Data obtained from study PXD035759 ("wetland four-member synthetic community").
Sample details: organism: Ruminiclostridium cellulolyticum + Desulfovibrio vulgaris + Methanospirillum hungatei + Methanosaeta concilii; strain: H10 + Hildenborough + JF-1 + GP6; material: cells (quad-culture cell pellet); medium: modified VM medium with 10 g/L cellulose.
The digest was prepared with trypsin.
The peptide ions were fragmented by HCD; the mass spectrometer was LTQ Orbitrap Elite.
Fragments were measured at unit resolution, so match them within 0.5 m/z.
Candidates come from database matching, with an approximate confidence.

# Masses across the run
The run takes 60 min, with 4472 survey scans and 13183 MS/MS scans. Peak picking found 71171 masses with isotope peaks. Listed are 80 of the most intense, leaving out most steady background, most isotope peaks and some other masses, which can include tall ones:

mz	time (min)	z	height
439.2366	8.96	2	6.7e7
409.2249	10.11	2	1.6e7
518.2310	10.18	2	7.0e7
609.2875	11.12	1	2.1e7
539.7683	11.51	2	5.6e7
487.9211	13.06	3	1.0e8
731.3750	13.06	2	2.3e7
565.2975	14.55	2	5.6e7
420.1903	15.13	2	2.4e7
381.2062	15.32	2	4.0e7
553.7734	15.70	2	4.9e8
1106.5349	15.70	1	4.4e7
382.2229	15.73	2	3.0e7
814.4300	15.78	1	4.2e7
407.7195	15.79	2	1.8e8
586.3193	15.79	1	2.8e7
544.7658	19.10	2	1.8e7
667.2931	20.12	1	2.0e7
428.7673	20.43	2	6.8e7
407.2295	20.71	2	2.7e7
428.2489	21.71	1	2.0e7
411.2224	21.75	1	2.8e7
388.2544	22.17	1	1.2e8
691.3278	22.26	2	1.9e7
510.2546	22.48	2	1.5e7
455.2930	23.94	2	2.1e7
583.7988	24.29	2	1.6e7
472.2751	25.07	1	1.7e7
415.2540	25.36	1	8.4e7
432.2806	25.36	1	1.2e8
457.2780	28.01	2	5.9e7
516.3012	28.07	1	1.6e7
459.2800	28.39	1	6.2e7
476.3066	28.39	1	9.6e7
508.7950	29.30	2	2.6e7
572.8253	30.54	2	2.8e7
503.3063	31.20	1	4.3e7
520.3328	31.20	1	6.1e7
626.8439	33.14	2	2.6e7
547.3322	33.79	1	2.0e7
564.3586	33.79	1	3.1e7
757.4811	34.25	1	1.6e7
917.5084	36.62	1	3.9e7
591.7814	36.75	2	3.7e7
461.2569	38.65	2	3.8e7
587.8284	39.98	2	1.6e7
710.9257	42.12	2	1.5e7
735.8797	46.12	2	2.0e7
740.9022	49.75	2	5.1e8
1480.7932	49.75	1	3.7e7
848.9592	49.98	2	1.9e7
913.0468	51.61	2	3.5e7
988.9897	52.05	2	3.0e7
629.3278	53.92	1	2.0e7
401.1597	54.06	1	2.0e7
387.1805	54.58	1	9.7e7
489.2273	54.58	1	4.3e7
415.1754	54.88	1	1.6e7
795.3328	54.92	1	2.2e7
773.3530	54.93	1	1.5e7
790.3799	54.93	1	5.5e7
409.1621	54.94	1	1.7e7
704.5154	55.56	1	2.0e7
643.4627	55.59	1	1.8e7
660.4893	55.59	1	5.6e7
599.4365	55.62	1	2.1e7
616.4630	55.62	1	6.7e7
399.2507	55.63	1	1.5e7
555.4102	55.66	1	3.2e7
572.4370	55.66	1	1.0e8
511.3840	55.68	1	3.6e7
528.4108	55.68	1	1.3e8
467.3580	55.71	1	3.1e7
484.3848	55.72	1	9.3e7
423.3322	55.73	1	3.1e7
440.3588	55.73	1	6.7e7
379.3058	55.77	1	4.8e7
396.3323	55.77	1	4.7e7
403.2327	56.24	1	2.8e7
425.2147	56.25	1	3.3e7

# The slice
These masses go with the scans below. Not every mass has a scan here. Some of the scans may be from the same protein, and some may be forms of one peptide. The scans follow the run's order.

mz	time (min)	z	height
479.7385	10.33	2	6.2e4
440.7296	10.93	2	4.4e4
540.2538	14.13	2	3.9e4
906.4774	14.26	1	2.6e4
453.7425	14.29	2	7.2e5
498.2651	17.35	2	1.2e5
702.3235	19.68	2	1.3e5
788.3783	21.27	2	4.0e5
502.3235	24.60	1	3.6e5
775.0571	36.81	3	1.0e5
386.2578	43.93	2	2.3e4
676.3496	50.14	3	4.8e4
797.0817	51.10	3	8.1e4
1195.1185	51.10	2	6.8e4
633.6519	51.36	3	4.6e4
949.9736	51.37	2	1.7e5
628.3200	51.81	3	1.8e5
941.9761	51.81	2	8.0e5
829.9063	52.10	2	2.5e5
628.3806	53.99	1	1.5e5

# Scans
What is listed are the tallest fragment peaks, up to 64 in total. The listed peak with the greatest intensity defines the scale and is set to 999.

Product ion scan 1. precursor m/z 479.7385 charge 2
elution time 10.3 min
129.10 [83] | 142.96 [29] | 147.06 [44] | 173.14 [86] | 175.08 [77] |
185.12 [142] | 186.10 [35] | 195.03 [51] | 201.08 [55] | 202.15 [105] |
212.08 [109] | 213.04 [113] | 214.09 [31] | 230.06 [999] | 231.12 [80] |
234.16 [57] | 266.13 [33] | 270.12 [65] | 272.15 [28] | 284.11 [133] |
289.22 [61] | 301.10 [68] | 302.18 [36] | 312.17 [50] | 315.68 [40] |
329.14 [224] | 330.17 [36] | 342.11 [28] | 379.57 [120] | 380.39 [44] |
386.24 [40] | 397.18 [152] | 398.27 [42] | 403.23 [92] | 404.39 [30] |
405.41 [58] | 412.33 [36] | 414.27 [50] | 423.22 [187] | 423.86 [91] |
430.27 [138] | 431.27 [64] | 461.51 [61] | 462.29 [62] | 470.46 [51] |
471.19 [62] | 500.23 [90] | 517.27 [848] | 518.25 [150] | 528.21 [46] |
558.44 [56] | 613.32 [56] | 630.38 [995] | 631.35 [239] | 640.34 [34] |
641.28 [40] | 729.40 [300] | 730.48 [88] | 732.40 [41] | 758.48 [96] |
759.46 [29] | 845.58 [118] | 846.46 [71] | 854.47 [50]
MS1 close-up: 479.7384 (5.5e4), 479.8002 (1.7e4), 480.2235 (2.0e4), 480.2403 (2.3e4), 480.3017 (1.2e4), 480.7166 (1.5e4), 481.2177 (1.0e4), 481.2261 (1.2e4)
Marked peaks:
- 175.08: y1
- 289.22: y2
- 403.23: y3
- 517.27: y4
- 630.38: y5
- 315.68: y5++
- 729.40: y6
- 230.06: b2
- 329.14: b3
- 272.15: y2-NH3
- 386.24: y3-NH3
- 500.23: y4-NH3
- 613.32: y5-NH3
- 212.08: b2-H2O
- 213.04: b2-NH3
- 312.17: b3-NH3
- 202.15: a2
- 301.10: a3
- 414.27: a4
- 404.39: y3 isotope
- 518.25: y4 isotope
- 631.35: y5 isotope
- 730.48: y6 isotope
Candidates, best first:
1) DNVINNNR 99%
Source protein: Probable pectate lyase C (Ccel_1656, B8I2L4)

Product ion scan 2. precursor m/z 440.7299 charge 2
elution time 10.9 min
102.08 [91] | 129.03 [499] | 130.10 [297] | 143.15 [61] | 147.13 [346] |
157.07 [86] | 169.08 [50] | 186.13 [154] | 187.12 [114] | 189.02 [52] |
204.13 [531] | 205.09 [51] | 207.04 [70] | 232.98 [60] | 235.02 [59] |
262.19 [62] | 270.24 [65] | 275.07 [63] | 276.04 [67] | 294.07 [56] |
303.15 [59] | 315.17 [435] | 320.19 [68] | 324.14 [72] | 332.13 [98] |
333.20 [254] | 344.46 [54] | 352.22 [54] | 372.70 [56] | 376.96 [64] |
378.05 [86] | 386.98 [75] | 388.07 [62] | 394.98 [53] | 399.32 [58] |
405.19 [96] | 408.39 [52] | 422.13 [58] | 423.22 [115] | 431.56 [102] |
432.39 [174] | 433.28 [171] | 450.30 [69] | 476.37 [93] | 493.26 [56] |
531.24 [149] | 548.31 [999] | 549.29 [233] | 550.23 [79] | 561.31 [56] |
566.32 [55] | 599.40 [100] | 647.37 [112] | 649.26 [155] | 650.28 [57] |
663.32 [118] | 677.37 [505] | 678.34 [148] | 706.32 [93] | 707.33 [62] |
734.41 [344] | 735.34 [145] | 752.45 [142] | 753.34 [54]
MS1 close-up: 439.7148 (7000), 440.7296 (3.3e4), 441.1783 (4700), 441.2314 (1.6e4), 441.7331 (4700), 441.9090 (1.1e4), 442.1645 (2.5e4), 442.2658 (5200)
Marked peaks:
- 147.13: y1
- 204.13: y2
- 333.20: y3
- 561.31: y5
- 320.19: b2
- 433.28: b3
- 548.31: b4
- 677.37: b5
- 734.41: b6
- 186.13: y2-H2O
- 315.17: y3-H2O
- 706.32: y6-H2O
- 303.15: b2-NH3
- 531.24: b4-NH3
- 405.19: a3
- 129.03: a1 or y1-H2O
- 431.56: p-H2O++
- 549.29: b4 isotope
- 678.34: b5 isotope
- 735.34: b6 isotope
Candidates, best first:
1) RYLDEGK 99%
Source protein: Radical SAM domain protein (Ccel_1046, B8I9E8)

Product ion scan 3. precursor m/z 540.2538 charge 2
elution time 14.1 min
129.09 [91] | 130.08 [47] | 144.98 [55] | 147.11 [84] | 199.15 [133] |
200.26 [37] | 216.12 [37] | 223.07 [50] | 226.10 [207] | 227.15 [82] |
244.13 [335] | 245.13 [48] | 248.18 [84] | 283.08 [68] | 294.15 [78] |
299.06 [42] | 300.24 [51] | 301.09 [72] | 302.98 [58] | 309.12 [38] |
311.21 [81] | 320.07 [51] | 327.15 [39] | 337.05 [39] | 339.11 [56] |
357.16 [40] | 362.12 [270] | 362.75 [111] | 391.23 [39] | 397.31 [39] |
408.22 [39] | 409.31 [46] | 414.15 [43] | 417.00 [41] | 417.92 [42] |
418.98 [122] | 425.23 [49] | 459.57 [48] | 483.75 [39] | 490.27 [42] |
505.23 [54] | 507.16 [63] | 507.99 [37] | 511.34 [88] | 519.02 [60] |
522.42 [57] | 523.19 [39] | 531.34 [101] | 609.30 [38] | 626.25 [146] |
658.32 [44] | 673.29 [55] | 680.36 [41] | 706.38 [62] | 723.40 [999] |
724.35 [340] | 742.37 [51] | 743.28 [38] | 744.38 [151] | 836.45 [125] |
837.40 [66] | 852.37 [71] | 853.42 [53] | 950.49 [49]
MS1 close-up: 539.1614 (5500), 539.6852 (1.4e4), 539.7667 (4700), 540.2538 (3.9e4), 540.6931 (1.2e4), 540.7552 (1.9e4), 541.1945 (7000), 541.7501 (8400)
Marked peaks:
- 147.11: y1
- 397.31: y3
- 511.34: y4
- 626.25: y5
- 723.40: y6
- 362.12: y6++
- 836.45: y7
- 418.98: y7++
- 950.49: y8
- 244.13: b2
- 357.16: b3
- 129.09: y1-H2O
- 609.30: y5-NH3
- 706.38: y6-NH3
- 226.10: b2-H2O
- 339.11: b3-H2O
- 216.12: a2
- 742.37: a7
- 531.34: p-H2O++
- 724.35: y6 isotope
- 837.40: y7 isotope
Candidates, best first:
1) ENLPDNSYK 99%
Source protein: Sulfatase (Ccel_0371, B8I5T9)

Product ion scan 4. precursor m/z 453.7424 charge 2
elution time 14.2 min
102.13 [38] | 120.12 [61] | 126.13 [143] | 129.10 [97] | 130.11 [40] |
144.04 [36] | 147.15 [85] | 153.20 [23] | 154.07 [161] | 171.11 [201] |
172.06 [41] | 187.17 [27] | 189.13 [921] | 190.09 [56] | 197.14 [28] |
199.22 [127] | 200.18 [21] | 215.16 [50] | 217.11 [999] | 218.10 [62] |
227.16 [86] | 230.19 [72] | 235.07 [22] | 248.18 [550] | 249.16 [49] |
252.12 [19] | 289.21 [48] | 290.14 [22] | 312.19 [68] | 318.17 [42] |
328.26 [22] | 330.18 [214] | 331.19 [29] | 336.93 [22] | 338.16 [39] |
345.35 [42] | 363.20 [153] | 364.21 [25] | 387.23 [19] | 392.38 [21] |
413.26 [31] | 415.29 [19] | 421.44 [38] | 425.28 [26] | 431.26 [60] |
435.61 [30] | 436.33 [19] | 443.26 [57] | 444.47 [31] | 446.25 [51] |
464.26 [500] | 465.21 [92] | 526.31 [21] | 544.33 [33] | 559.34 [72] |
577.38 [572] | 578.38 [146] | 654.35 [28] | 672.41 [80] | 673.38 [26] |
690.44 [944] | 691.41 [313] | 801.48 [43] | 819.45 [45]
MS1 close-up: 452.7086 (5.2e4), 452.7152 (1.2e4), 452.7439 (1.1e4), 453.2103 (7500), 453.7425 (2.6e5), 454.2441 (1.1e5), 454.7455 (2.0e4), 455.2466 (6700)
Marked peaks:
- 147.15: y1
- 248.18: y2
- 363.20: y3
- 464.26: y4
- 577.38: y5
- 289.21: y5++
- 690.44: y6
- 819.45: y7
- 217.11: b2
- 330.18: b3
- 443.26: b4
- 544.33: b5
- 129.10: y1-H2O
- 230.19: y2-H2O
- 446.25: y4-H2O
- 559.34: y5-H2O
- 672.41: y6-H2O
- 801.48: y7-H2O
- 199.22: b2-H2O
- 312.19: b3-H2O
- 425.28: b4-H2O
- 526.31: b5-H2O
- 189.13: a2
- 415.29: a4
- 364.21: y3 isotope
- 465.21: y4 isotope
- 578.38: y5 isotope
- 691.41: y6 isotope
Candidates, best first:
1) SELLTDTK 99%
Source protein: Large ribosomal subunit assembly factor BipA (bipA, B8I1Z9)

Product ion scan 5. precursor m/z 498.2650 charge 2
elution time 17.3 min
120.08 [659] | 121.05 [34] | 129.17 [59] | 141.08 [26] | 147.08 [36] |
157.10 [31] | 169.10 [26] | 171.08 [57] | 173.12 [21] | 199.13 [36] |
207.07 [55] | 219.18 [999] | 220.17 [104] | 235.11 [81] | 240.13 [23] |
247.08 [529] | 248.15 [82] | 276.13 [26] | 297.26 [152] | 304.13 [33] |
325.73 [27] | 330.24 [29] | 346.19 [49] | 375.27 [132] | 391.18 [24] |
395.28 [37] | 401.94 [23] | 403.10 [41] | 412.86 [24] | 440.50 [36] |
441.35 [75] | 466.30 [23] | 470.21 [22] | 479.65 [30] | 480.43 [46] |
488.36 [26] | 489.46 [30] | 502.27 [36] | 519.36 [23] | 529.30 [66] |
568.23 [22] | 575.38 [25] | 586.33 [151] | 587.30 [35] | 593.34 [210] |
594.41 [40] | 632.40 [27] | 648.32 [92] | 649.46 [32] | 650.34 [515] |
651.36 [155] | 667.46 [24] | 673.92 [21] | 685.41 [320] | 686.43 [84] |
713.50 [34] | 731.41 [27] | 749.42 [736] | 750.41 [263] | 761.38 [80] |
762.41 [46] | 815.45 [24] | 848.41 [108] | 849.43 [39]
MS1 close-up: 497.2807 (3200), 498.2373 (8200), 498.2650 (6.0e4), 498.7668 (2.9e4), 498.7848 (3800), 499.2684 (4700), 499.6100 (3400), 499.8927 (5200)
Marked peaks:
- 147.08: y1
- 248.15: y2
- 395.28: y3
- 593.34: y5
- 297.26: y5++
- 650.34: y6
- 749.42: y7
- 848.41: y8
- 247.08: b2
- 346.19: b3
- 849.43: b8
- 129.17: y1-H2O
- 632.40: y6-H2O
- 731.41: y7-H2O
- 219.18: a2
- 375.27: y7++ or a4
- 594.41: y5 isotope
- 651.36: y6 isotope
- 750.41: y7 isotope
Candidates, best first:
1) FVVGPTM[Oxidation]TK 99%
Source protein: Probable pectate lyase C (Ccel_1656, B8I2L4)

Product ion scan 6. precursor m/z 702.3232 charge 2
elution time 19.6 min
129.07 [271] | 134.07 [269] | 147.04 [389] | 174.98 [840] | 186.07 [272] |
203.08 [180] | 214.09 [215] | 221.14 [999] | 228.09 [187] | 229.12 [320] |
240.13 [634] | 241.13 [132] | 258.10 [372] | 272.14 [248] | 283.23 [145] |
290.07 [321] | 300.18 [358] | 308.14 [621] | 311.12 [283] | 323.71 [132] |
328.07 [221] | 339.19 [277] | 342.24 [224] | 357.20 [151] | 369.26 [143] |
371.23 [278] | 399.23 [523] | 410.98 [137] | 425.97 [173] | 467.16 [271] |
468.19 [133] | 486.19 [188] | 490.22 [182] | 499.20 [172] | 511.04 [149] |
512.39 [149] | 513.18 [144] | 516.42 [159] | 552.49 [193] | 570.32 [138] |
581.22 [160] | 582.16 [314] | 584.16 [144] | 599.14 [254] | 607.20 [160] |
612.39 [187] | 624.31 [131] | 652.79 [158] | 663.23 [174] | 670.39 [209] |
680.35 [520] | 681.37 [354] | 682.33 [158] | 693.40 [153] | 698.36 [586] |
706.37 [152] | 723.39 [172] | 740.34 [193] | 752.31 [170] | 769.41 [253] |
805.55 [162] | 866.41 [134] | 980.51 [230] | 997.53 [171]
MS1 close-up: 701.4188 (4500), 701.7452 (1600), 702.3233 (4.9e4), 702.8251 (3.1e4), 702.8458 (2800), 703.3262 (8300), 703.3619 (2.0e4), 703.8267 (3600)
Marked peaks:
- 134.07: y1
- 221.14: y2
- 308.14: y3
- 706.37: y7
- 258.10: b2
- 357.20: b3
- 698.36: b6
- 769.41: b7
- 997.53: b9
- 203.08: y2-H2O
- 290.07: y3-H2O
- 240.13: b2-H2O
- 339.19: b3-H2O
- 467.16: b4-H2O
- 581.22: b5-H2O
- 680.35: b6-H2O
- 752.31: b7-NH3
- 866.41: b8-NH3
- 980.51: b9-NH3
- 670.39: a6
- 693.40: p-H2O++
Candidates, best first:
1) EQVQNVANNVSSD 99%
Source protein: Probable septum site-determining protein MinC (minC, B8I6C2)

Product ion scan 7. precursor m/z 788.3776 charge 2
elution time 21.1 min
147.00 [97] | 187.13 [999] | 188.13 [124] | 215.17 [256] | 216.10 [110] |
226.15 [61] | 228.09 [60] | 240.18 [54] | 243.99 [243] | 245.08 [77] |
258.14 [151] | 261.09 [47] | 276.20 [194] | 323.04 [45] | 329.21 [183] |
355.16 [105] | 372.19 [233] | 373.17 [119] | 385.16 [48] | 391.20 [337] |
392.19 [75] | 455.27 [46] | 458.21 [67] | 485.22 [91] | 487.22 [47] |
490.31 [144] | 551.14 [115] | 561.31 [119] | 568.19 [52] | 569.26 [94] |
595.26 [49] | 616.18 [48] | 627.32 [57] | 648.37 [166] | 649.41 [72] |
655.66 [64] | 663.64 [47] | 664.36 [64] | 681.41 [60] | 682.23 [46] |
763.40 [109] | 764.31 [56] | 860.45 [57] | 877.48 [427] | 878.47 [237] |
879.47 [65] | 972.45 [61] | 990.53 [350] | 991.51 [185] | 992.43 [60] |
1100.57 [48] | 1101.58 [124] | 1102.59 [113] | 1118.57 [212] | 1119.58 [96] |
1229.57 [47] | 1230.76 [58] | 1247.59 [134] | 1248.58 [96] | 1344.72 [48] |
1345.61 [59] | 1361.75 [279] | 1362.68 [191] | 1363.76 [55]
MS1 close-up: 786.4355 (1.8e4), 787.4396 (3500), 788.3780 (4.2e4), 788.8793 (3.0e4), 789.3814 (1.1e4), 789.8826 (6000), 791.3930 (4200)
Marked peaks: none
Candidates, best first: unknown

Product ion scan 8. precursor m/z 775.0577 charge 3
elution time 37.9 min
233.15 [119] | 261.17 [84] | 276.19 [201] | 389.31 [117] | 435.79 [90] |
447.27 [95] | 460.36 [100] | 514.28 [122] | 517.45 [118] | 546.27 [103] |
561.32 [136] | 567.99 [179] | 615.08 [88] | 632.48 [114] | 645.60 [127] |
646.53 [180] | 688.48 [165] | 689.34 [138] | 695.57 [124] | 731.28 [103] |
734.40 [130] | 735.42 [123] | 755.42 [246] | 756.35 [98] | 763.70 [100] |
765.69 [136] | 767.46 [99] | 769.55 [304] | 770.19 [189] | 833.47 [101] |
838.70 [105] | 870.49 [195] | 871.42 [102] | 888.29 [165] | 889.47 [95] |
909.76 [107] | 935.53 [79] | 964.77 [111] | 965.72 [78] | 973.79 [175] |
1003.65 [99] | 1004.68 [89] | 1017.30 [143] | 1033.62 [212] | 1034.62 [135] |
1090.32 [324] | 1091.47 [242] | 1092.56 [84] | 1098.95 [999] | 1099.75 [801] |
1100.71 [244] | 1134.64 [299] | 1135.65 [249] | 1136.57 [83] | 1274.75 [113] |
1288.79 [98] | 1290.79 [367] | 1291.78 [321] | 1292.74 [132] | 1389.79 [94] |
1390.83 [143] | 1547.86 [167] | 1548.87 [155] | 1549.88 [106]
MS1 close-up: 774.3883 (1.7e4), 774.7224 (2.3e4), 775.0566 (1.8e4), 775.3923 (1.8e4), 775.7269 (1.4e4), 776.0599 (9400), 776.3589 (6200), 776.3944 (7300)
Marked peaks: none
Candidates, best first: no reliable match

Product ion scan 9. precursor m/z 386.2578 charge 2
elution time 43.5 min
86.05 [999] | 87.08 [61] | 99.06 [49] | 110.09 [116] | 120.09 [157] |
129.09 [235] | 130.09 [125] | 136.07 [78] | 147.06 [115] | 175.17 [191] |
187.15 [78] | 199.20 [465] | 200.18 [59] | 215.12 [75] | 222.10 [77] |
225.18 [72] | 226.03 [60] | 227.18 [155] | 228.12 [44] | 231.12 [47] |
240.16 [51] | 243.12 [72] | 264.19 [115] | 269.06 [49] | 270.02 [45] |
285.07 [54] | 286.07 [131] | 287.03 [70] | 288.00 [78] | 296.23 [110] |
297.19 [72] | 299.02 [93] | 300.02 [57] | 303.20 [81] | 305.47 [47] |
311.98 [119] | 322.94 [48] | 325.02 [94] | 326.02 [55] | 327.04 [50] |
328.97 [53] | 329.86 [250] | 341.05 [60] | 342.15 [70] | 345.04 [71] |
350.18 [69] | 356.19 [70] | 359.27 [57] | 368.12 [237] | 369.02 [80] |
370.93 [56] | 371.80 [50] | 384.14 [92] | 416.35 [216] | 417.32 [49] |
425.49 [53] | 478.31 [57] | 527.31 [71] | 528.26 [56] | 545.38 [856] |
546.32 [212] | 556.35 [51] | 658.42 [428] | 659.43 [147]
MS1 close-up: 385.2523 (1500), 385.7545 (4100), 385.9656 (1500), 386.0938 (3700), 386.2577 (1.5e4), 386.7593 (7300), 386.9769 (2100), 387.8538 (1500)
Marked peaks:
- 147.06: y1
- 545.38: y5
- 658.42: y6
- 329.86: y6++
- 227.18: b2
- 129.09: y1-H2O
- 187.15: y2-NH3
- 199.20: a2
- 546.32: y5 isotope
- 659.43: y6 isotope
Candidates, best first:
1) LLVNKGK 20%
2) LIVTGLR 15%
3) LLVTGLR 15%
4) ILGVTIR 10%

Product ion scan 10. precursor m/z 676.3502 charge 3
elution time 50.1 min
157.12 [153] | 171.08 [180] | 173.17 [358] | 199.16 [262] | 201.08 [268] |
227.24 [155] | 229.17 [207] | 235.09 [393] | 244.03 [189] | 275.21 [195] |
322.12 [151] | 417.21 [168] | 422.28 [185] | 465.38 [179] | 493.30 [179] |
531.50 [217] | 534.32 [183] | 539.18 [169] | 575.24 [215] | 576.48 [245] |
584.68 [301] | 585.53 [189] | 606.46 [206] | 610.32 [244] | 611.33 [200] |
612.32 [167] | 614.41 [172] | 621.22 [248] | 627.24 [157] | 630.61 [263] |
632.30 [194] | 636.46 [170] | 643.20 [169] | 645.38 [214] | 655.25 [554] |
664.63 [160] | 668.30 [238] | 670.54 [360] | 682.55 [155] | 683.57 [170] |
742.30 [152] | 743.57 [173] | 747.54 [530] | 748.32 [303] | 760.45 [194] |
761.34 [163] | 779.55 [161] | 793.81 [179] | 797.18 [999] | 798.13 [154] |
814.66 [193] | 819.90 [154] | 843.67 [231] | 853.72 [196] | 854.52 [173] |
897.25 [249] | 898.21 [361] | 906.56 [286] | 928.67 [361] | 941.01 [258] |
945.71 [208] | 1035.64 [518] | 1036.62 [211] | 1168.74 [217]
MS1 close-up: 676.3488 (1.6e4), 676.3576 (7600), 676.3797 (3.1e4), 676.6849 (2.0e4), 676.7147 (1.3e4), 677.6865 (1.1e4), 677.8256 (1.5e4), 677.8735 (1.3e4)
Marked peaks:
- 275.21: y2
- 422.28: y3
- 493.30: y4
- 606.46: y5
- 906.56: y8
- 1035.64: y9
- 575.24: y10++
- 747.54: y13++
- 797.18: y14++
- 853.72: y15++
- 897.25: y16++
- 235.09: b2
- 322.12: b3
- 534.32: b5
- 417.21: b4-H2O
- 645.38: b6-H2O
- 670.54: p-H2O+++
- 1036.62: y9 isotope
Candidates, best first:
1) M[Oxidation]SSIVEESIENSVLAFKK 99%
Source protein: Phosphate-specific transport system accessory protein PhoU (Ccel_2105, B8I417)

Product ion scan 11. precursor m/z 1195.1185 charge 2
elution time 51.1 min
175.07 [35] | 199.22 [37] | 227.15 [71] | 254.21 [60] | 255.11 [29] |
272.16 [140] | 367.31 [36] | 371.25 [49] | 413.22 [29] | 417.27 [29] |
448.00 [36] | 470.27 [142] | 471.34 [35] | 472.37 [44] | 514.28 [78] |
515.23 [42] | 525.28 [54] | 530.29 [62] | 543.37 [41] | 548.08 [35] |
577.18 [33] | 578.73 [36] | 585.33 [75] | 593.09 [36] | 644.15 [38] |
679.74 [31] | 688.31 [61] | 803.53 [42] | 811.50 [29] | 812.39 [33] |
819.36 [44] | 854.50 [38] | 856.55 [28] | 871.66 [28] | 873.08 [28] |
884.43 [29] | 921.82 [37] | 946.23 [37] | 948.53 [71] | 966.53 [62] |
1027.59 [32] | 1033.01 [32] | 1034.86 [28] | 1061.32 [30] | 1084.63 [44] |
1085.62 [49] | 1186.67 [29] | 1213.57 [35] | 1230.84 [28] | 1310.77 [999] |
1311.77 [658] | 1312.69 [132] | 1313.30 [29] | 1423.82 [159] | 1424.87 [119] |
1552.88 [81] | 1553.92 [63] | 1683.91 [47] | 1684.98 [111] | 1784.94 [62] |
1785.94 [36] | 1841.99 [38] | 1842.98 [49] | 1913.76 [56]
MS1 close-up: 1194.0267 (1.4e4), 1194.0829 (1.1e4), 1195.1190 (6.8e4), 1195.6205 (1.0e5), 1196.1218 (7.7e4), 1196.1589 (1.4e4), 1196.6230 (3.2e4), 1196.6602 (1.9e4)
Marked peaks:
- 175.07: y1
- 272.16: y2
- 371.25: y3
- 470.27: y4
- 585.33: y5
- 811.50: y7
- 1027.59: y9
- 1084.63: y10
- 1213.57: y11
- 1310.77: y12
- 1423.82: y13
- 1552.88: y14
- 1683.91: y15
- 1784.94: y16
- 1841.99: y17
- 227.15: b2
- 966.53: b9
- 254.21: y2-H2O
- 530.29: b5-H2O
- 688.31: b7-H2O
- 819.36: b8-H2O
- 948.53: b9-H2O
- 199.22: a2
- 471.34: y4 isotope
- 1311.77: y12 isotope
- 1424.87: y13 isotope
- 1553.92: y14 isotope
- 1785.94: y16 isotope
- 1842.98: y17 isotope
Candidates, best first:
1) LLYSAGTMEIPEGSEIIDVVPR 99%
Source protein: Cell division protein FtsA (ftsA, B8I3X8)

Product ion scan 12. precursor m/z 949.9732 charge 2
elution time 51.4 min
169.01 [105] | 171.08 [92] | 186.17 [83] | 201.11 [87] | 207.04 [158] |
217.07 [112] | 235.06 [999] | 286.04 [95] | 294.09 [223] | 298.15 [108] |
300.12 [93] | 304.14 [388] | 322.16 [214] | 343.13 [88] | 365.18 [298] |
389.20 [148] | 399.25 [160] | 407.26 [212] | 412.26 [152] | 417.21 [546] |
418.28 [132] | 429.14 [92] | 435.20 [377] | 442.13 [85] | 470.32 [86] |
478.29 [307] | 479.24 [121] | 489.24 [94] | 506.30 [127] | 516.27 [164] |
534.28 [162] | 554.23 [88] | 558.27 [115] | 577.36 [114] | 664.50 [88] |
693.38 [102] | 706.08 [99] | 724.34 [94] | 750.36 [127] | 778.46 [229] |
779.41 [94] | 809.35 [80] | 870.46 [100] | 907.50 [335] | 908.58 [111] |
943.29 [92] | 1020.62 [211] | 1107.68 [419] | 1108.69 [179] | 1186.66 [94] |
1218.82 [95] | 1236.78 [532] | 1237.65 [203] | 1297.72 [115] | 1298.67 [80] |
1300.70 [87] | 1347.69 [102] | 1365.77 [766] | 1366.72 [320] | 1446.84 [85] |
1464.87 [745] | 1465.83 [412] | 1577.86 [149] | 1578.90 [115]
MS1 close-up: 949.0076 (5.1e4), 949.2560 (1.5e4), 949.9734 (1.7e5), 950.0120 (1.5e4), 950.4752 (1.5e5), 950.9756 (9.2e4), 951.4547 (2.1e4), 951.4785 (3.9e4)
Against scan 10, this peptide measures about 128.10 Da lighter. Recurring here: that scan's b2, b3 and b5. Shifted by that mass: scan 10's y4 to 365.18 (y3 here), y5 to 478.29 (y4 here), y8 to 778.46 (y7 here), y9 to 907.50 (y8 here).
Marked peaks:
- 365.18: y3
- 478.29: y4
- 577.36: y5
- 664.50: y6
- 778.46: y7
- 907.50: y8
- 1020.62: y9
- 1107.68: y10
- 554.23: y10++
- 1236.78: y11
- 1365.77: y12
- 1464.87: y13
- 1577.86: y14
- 235.06: b2
- 322.16: b3
- 435.20: b4
- 534.28: b5
- 1347.69: y12-H2O
- 217.07: b2-H2O
- 304.14: b3-H2O
- 417.21: b4-H2O
- 516.27: b5-H2O
- 207.04: a2
- 294.09: a3
- 407.26: a4
- 506.30: a5
- 418.28: b4-H2O isotope
- 479.24: y4 isotope
- 779.41: y7 isotope
- 908.58: y8 isotope
- 1108.69: y10 isotope
- 1237.65: y11 isotope
- 1366.72: y12 isotope
- 1465.83: y13 isotope
- 1578.90: y14 isotope
Candidates, best first:
1) M[Oxidation]SSIVEESIENSVLAFK 99%
Source protein: Phosphate-specific transport system accessory protein PhoU (Ccel_2105, B8I417)

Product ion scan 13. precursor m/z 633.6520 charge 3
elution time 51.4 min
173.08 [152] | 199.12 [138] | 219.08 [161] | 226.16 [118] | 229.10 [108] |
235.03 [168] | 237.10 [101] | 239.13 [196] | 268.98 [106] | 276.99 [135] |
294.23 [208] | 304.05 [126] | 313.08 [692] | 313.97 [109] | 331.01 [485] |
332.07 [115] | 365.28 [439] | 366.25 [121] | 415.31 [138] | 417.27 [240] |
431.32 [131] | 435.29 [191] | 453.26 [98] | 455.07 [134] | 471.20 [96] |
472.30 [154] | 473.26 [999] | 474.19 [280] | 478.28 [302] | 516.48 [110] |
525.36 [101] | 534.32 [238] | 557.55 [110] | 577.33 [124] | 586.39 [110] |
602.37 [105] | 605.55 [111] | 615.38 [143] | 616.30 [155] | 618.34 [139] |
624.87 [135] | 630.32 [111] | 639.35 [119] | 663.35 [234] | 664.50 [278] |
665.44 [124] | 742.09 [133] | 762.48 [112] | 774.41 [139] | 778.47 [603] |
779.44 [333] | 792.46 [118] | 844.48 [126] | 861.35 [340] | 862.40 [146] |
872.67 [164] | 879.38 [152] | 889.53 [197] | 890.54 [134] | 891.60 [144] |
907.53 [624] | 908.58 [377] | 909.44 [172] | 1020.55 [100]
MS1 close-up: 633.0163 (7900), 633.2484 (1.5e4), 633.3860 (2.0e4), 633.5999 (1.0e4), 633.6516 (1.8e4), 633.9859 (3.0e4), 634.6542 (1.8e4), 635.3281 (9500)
The same neutral mass as scan 12, at another charge and at about the same time. Shared peaks include that scan's b5, y3, y4, y5, y6, y7, y8 and y9.
Marked peaks:
- 294.23: y2
- 365.28: y3
- 478.28: y4
- 577.33: y5
- 664.50: y6
- 778.47: y7
- 907.53: y8
- 1020.55: y9
- 235.03: b2
- 435.29: b4
- 534.32: b5
- 663.35: b6
- 792.46: b7
- 879.38: b8
- 618.34: b11++
- 417.27: b4-H2O
- 774.41: b7-H2O
- 366.25: y3 isotope
- 665.44: y6 isotope
- 779.44: y7 isotope
- 908.58: y8 isotope
Candidates, best first:
1) M[Oxidation]SSIVEESIENSVLAFK 99%
Source protein: Phosphate-specific transport system accessory protein PhoU (Ccel_2105, B8I417)

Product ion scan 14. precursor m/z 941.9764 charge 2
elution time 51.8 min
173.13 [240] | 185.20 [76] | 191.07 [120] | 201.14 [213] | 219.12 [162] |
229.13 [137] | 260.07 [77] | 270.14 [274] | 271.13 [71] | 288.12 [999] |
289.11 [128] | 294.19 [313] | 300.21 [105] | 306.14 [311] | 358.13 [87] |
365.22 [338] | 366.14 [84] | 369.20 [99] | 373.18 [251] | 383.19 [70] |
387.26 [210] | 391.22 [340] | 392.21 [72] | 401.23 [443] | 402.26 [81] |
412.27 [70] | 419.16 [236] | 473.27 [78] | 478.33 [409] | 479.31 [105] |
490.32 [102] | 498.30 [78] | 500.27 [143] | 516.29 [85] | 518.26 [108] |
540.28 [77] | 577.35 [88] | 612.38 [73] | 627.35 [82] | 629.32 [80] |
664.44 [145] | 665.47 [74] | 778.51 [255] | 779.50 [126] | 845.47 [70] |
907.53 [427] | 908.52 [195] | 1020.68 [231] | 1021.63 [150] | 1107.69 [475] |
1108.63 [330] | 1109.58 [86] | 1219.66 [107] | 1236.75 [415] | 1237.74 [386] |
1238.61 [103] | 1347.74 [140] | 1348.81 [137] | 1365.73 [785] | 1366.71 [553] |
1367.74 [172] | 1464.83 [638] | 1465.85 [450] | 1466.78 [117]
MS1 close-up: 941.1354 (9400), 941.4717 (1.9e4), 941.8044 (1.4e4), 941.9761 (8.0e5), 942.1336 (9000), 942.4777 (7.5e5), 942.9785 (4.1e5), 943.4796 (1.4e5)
Compared with scan 12, this peptide measures about 15.99 Da lighter. Shared peaks include scan 12's y6, y7, y8, y9, y10, y11, y12 and y13. Moved by the same mass: scan 12's b2 to 219.12, b3 to 306.14, b4 to 419.16, b5 to 518.26.
Marked peaks:
- 294.19: y2
- 365.22: y3
- 478.33: y4
- 577.35: y5
- 664.44: y6
- 778.51: y7
- 907.53: y8
- 1020.68: y9
- 1107.69: y10
- 1236.75: y11
- 1365.73: y12
- 1464.83: y13
- 219.12: b2
- 306.14: b3
- 419.16: b4
- 518.26: b5
- 1347.74: y12-H2O
- 201.14: b2-H2O
- 288.12: b3-H2O
- 401.23: b4-H2O
- 500.27: b5-H2O
- 629.32: b6-H2O
- 845.47: b8-H2O
- 191.07: a2
- 391.22: a4
- 490.32: a5
- 1219.66: b11 or y11-NH3
- 366.14: y3 isotope
- 402.26: b4-H2O isotope
- 479.31: y4 isotope
- 665.47: y6 isotope
- 779.50: y7 isotope
- 908.52: y8 isotope
- 1021.63: y9 isotope
- 1108.63: y10 isotope
- 1237.74: y11 isotope
- 1348.81: y12-H2O isotope
- 1366.71: y12 isotope
- 1465.85: y13 isotope
Candidates, best first:
1) MSSIVEESIENSVLAFK 99%
Source protein: Phosphate-specific transport system accessory protein PhoU (Ccel_2105, B8I417)

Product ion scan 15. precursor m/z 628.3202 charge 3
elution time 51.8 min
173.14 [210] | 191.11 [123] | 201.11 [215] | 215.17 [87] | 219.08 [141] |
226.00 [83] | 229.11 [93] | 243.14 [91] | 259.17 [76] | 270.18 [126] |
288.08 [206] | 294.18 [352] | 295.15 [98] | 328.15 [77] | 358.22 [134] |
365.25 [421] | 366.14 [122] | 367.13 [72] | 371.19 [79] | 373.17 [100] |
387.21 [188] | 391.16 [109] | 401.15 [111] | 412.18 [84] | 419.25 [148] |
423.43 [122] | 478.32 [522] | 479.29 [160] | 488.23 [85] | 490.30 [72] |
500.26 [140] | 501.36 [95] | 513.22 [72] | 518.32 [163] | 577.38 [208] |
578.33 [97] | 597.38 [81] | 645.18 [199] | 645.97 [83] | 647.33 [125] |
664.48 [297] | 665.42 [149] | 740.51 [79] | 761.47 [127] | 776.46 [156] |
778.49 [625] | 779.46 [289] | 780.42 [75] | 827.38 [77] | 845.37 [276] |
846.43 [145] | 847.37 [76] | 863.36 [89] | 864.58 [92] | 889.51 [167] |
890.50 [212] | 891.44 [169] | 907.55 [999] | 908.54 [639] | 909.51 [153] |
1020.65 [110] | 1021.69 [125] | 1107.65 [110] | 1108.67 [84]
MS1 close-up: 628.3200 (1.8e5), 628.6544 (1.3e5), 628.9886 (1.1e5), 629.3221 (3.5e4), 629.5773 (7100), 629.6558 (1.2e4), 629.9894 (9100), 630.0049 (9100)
Same neutral mass as scan 14, at another charge and at about the same time. The peaks in common include scan 14's y3, y4, y5, y6, y7, y8, y9 and y10.
Marked peaks:
- 294.18: y2
- 365.25: y3
- 478.32: y4
- 577.38: y5
- 664.48: y6
- 778.49: y7
- 907.55: y8
- 1020.65: y9
- 1107.65: y10
- 219.08: b2
- 419.25: b4
- 518.32: b5
- 647.33: b6
- 776.46: b7
- 863.36: b8
- 761.47: y7-NH3
- 889.51: y8-H2O
- 890.50: y8-NH3
- 201.11: b2-H2O
- 500.26: b5-H2O
- 845.37: b8-H2O
- 423.43: b8-H2O++
- 191.11: a2
- 490.30: a5
- 366.14: y3 isotope
- 479.29: y4 isotope
- 578.33: y5 isotope
- 665.42: y6 isotope
- 779.46: y7 isotope
- 846.43: b8-H2O isotope
- 908.54: y8 isotope
- 1108.67: y10 isotope
Candidates, best first:
1) MSSIVEESIENSVLAFK 99%
Source protein: Phosphate-specific transport system accessory protein PhoU (Ccel_2105, B8I417)

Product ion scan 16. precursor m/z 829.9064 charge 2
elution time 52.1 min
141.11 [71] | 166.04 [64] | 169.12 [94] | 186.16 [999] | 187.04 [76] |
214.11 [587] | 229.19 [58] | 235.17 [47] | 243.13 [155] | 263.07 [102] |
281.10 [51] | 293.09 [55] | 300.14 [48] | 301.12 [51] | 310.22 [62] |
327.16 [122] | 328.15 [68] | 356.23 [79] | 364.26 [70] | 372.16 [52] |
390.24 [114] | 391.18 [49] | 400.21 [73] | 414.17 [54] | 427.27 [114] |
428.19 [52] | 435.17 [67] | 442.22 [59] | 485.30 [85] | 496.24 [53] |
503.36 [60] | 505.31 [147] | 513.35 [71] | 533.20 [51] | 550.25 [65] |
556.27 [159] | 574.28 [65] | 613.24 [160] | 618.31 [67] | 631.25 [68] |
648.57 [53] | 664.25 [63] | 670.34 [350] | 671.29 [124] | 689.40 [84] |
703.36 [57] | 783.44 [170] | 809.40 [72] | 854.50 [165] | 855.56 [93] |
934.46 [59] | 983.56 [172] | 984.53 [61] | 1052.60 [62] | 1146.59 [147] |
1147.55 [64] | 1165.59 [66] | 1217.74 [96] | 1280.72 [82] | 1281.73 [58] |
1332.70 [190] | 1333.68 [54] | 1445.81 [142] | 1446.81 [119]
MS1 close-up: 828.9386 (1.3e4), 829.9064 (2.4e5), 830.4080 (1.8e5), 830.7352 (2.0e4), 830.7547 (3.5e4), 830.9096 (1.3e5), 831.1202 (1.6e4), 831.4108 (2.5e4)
Marked peaks:
- 166.04: y1
- 281.10: y2
- 428.19: y3
- 556.27: y4
- 613.24: y5
- 670.34: y6
- 783.44: y7
- 854.50: y8
- 983.56: y9
- 1146.59: y10
- 1217.74: y11
- 1332.70: y12
- 1445.81: y13
- 214.11: b2
- 327.16: b3
- 442.22: b4
- 513.35: b5
- 263.07: y2-H2O
- 310.22: b3-NH3
- 496.24: b5-NH3
- 186.16: a2
- 414.17: a4
- 485.30: a5
- 671.29: y6 isotope
- 855.56: y8 isotope
- 984.53: y9 isotope
- 1147.55: y10 isotope
- 1333.68: y12 isotope
- 1446.81: y13 isotope
Candidates, best first:
1) NVLDAYEALGGKFDF 99%
Source protein: Lipoprotein (Ccel_2974, B8I8T6)

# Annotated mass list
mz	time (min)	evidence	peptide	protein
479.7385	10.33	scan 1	DNVINNNR	Probable pectate lyase C (B8I2L4)
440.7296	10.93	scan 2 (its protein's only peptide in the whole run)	RYLDEGK	Radical SAM domain protein (B8I9E8) (rests on one peptide)
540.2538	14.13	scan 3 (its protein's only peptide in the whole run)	ENLPDNSYK	Sulfatase (B8I5T9) (rests on one peptide)
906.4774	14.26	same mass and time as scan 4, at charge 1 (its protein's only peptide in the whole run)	SELLTDTK	bipA (rests on one peptide)
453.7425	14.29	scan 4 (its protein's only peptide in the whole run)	SELLTDTK	bipA (rests on one peptide)
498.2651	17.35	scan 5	FVVGPTM[Oxidation]TK	Probable pectate lyase C (B8I2L4)
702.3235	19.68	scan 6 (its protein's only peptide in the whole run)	EQVQNVANNVSSD	minC (rests on one peptide)
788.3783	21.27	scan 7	unassigned	-
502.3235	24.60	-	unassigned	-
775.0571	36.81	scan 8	unassigned	-
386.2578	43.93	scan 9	LLVNKGK (only a guess)	-
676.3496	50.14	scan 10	M[Oxidation]SSIVEESIENSVLAFKK	Phosphate-specific transport system accessory protein PhoU (B8I417)
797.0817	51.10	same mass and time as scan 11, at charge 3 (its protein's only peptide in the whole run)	LLYSAGTMEIPEGSEIIDVVPR	ftsA (rests on one peptide)
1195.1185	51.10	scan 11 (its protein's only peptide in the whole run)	LLYSAGTMEIPEGSEIIDVVPR	ftsA (rests on one peptide)
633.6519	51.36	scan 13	M[Oxidation]SSIVEESIENSVLAFK	Phosphate-specific transport system accessory protein PhoU (B8I417)
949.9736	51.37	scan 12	M[Oxidation]SSIVEESIENSVLAFK	Phosphate-specific transport system accessory protein PhoU (B8I417)
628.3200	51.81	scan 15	MSSIVEESIENSVLAFK	Phosphate-specific transport system accessory protein PhoU (B8I417)
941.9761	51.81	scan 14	MSSIVEESIENSVLAFK	Phosphate-specific transport system accessory protein PhoU (B8I417)
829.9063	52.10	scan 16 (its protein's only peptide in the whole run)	NVLDAYEALGGKFDF	Lipoprotein (B8I8T6) (rests on one peptide)
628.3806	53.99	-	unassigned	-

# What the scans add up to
- Scans 1 and 5: 2 peptides of Probable pectate lyase C (Ccel_1656, B8I2L4). These scans cover residues 520-527 and 707-715 of its 951 residues.
- Scans 10, 12, 13, 14 and 15: 2 peptides of Phosphate-specific transport system accessory protein PhoU (Ccel_2105, B8I417). These scans cover residues 20-37 of its 221 residues.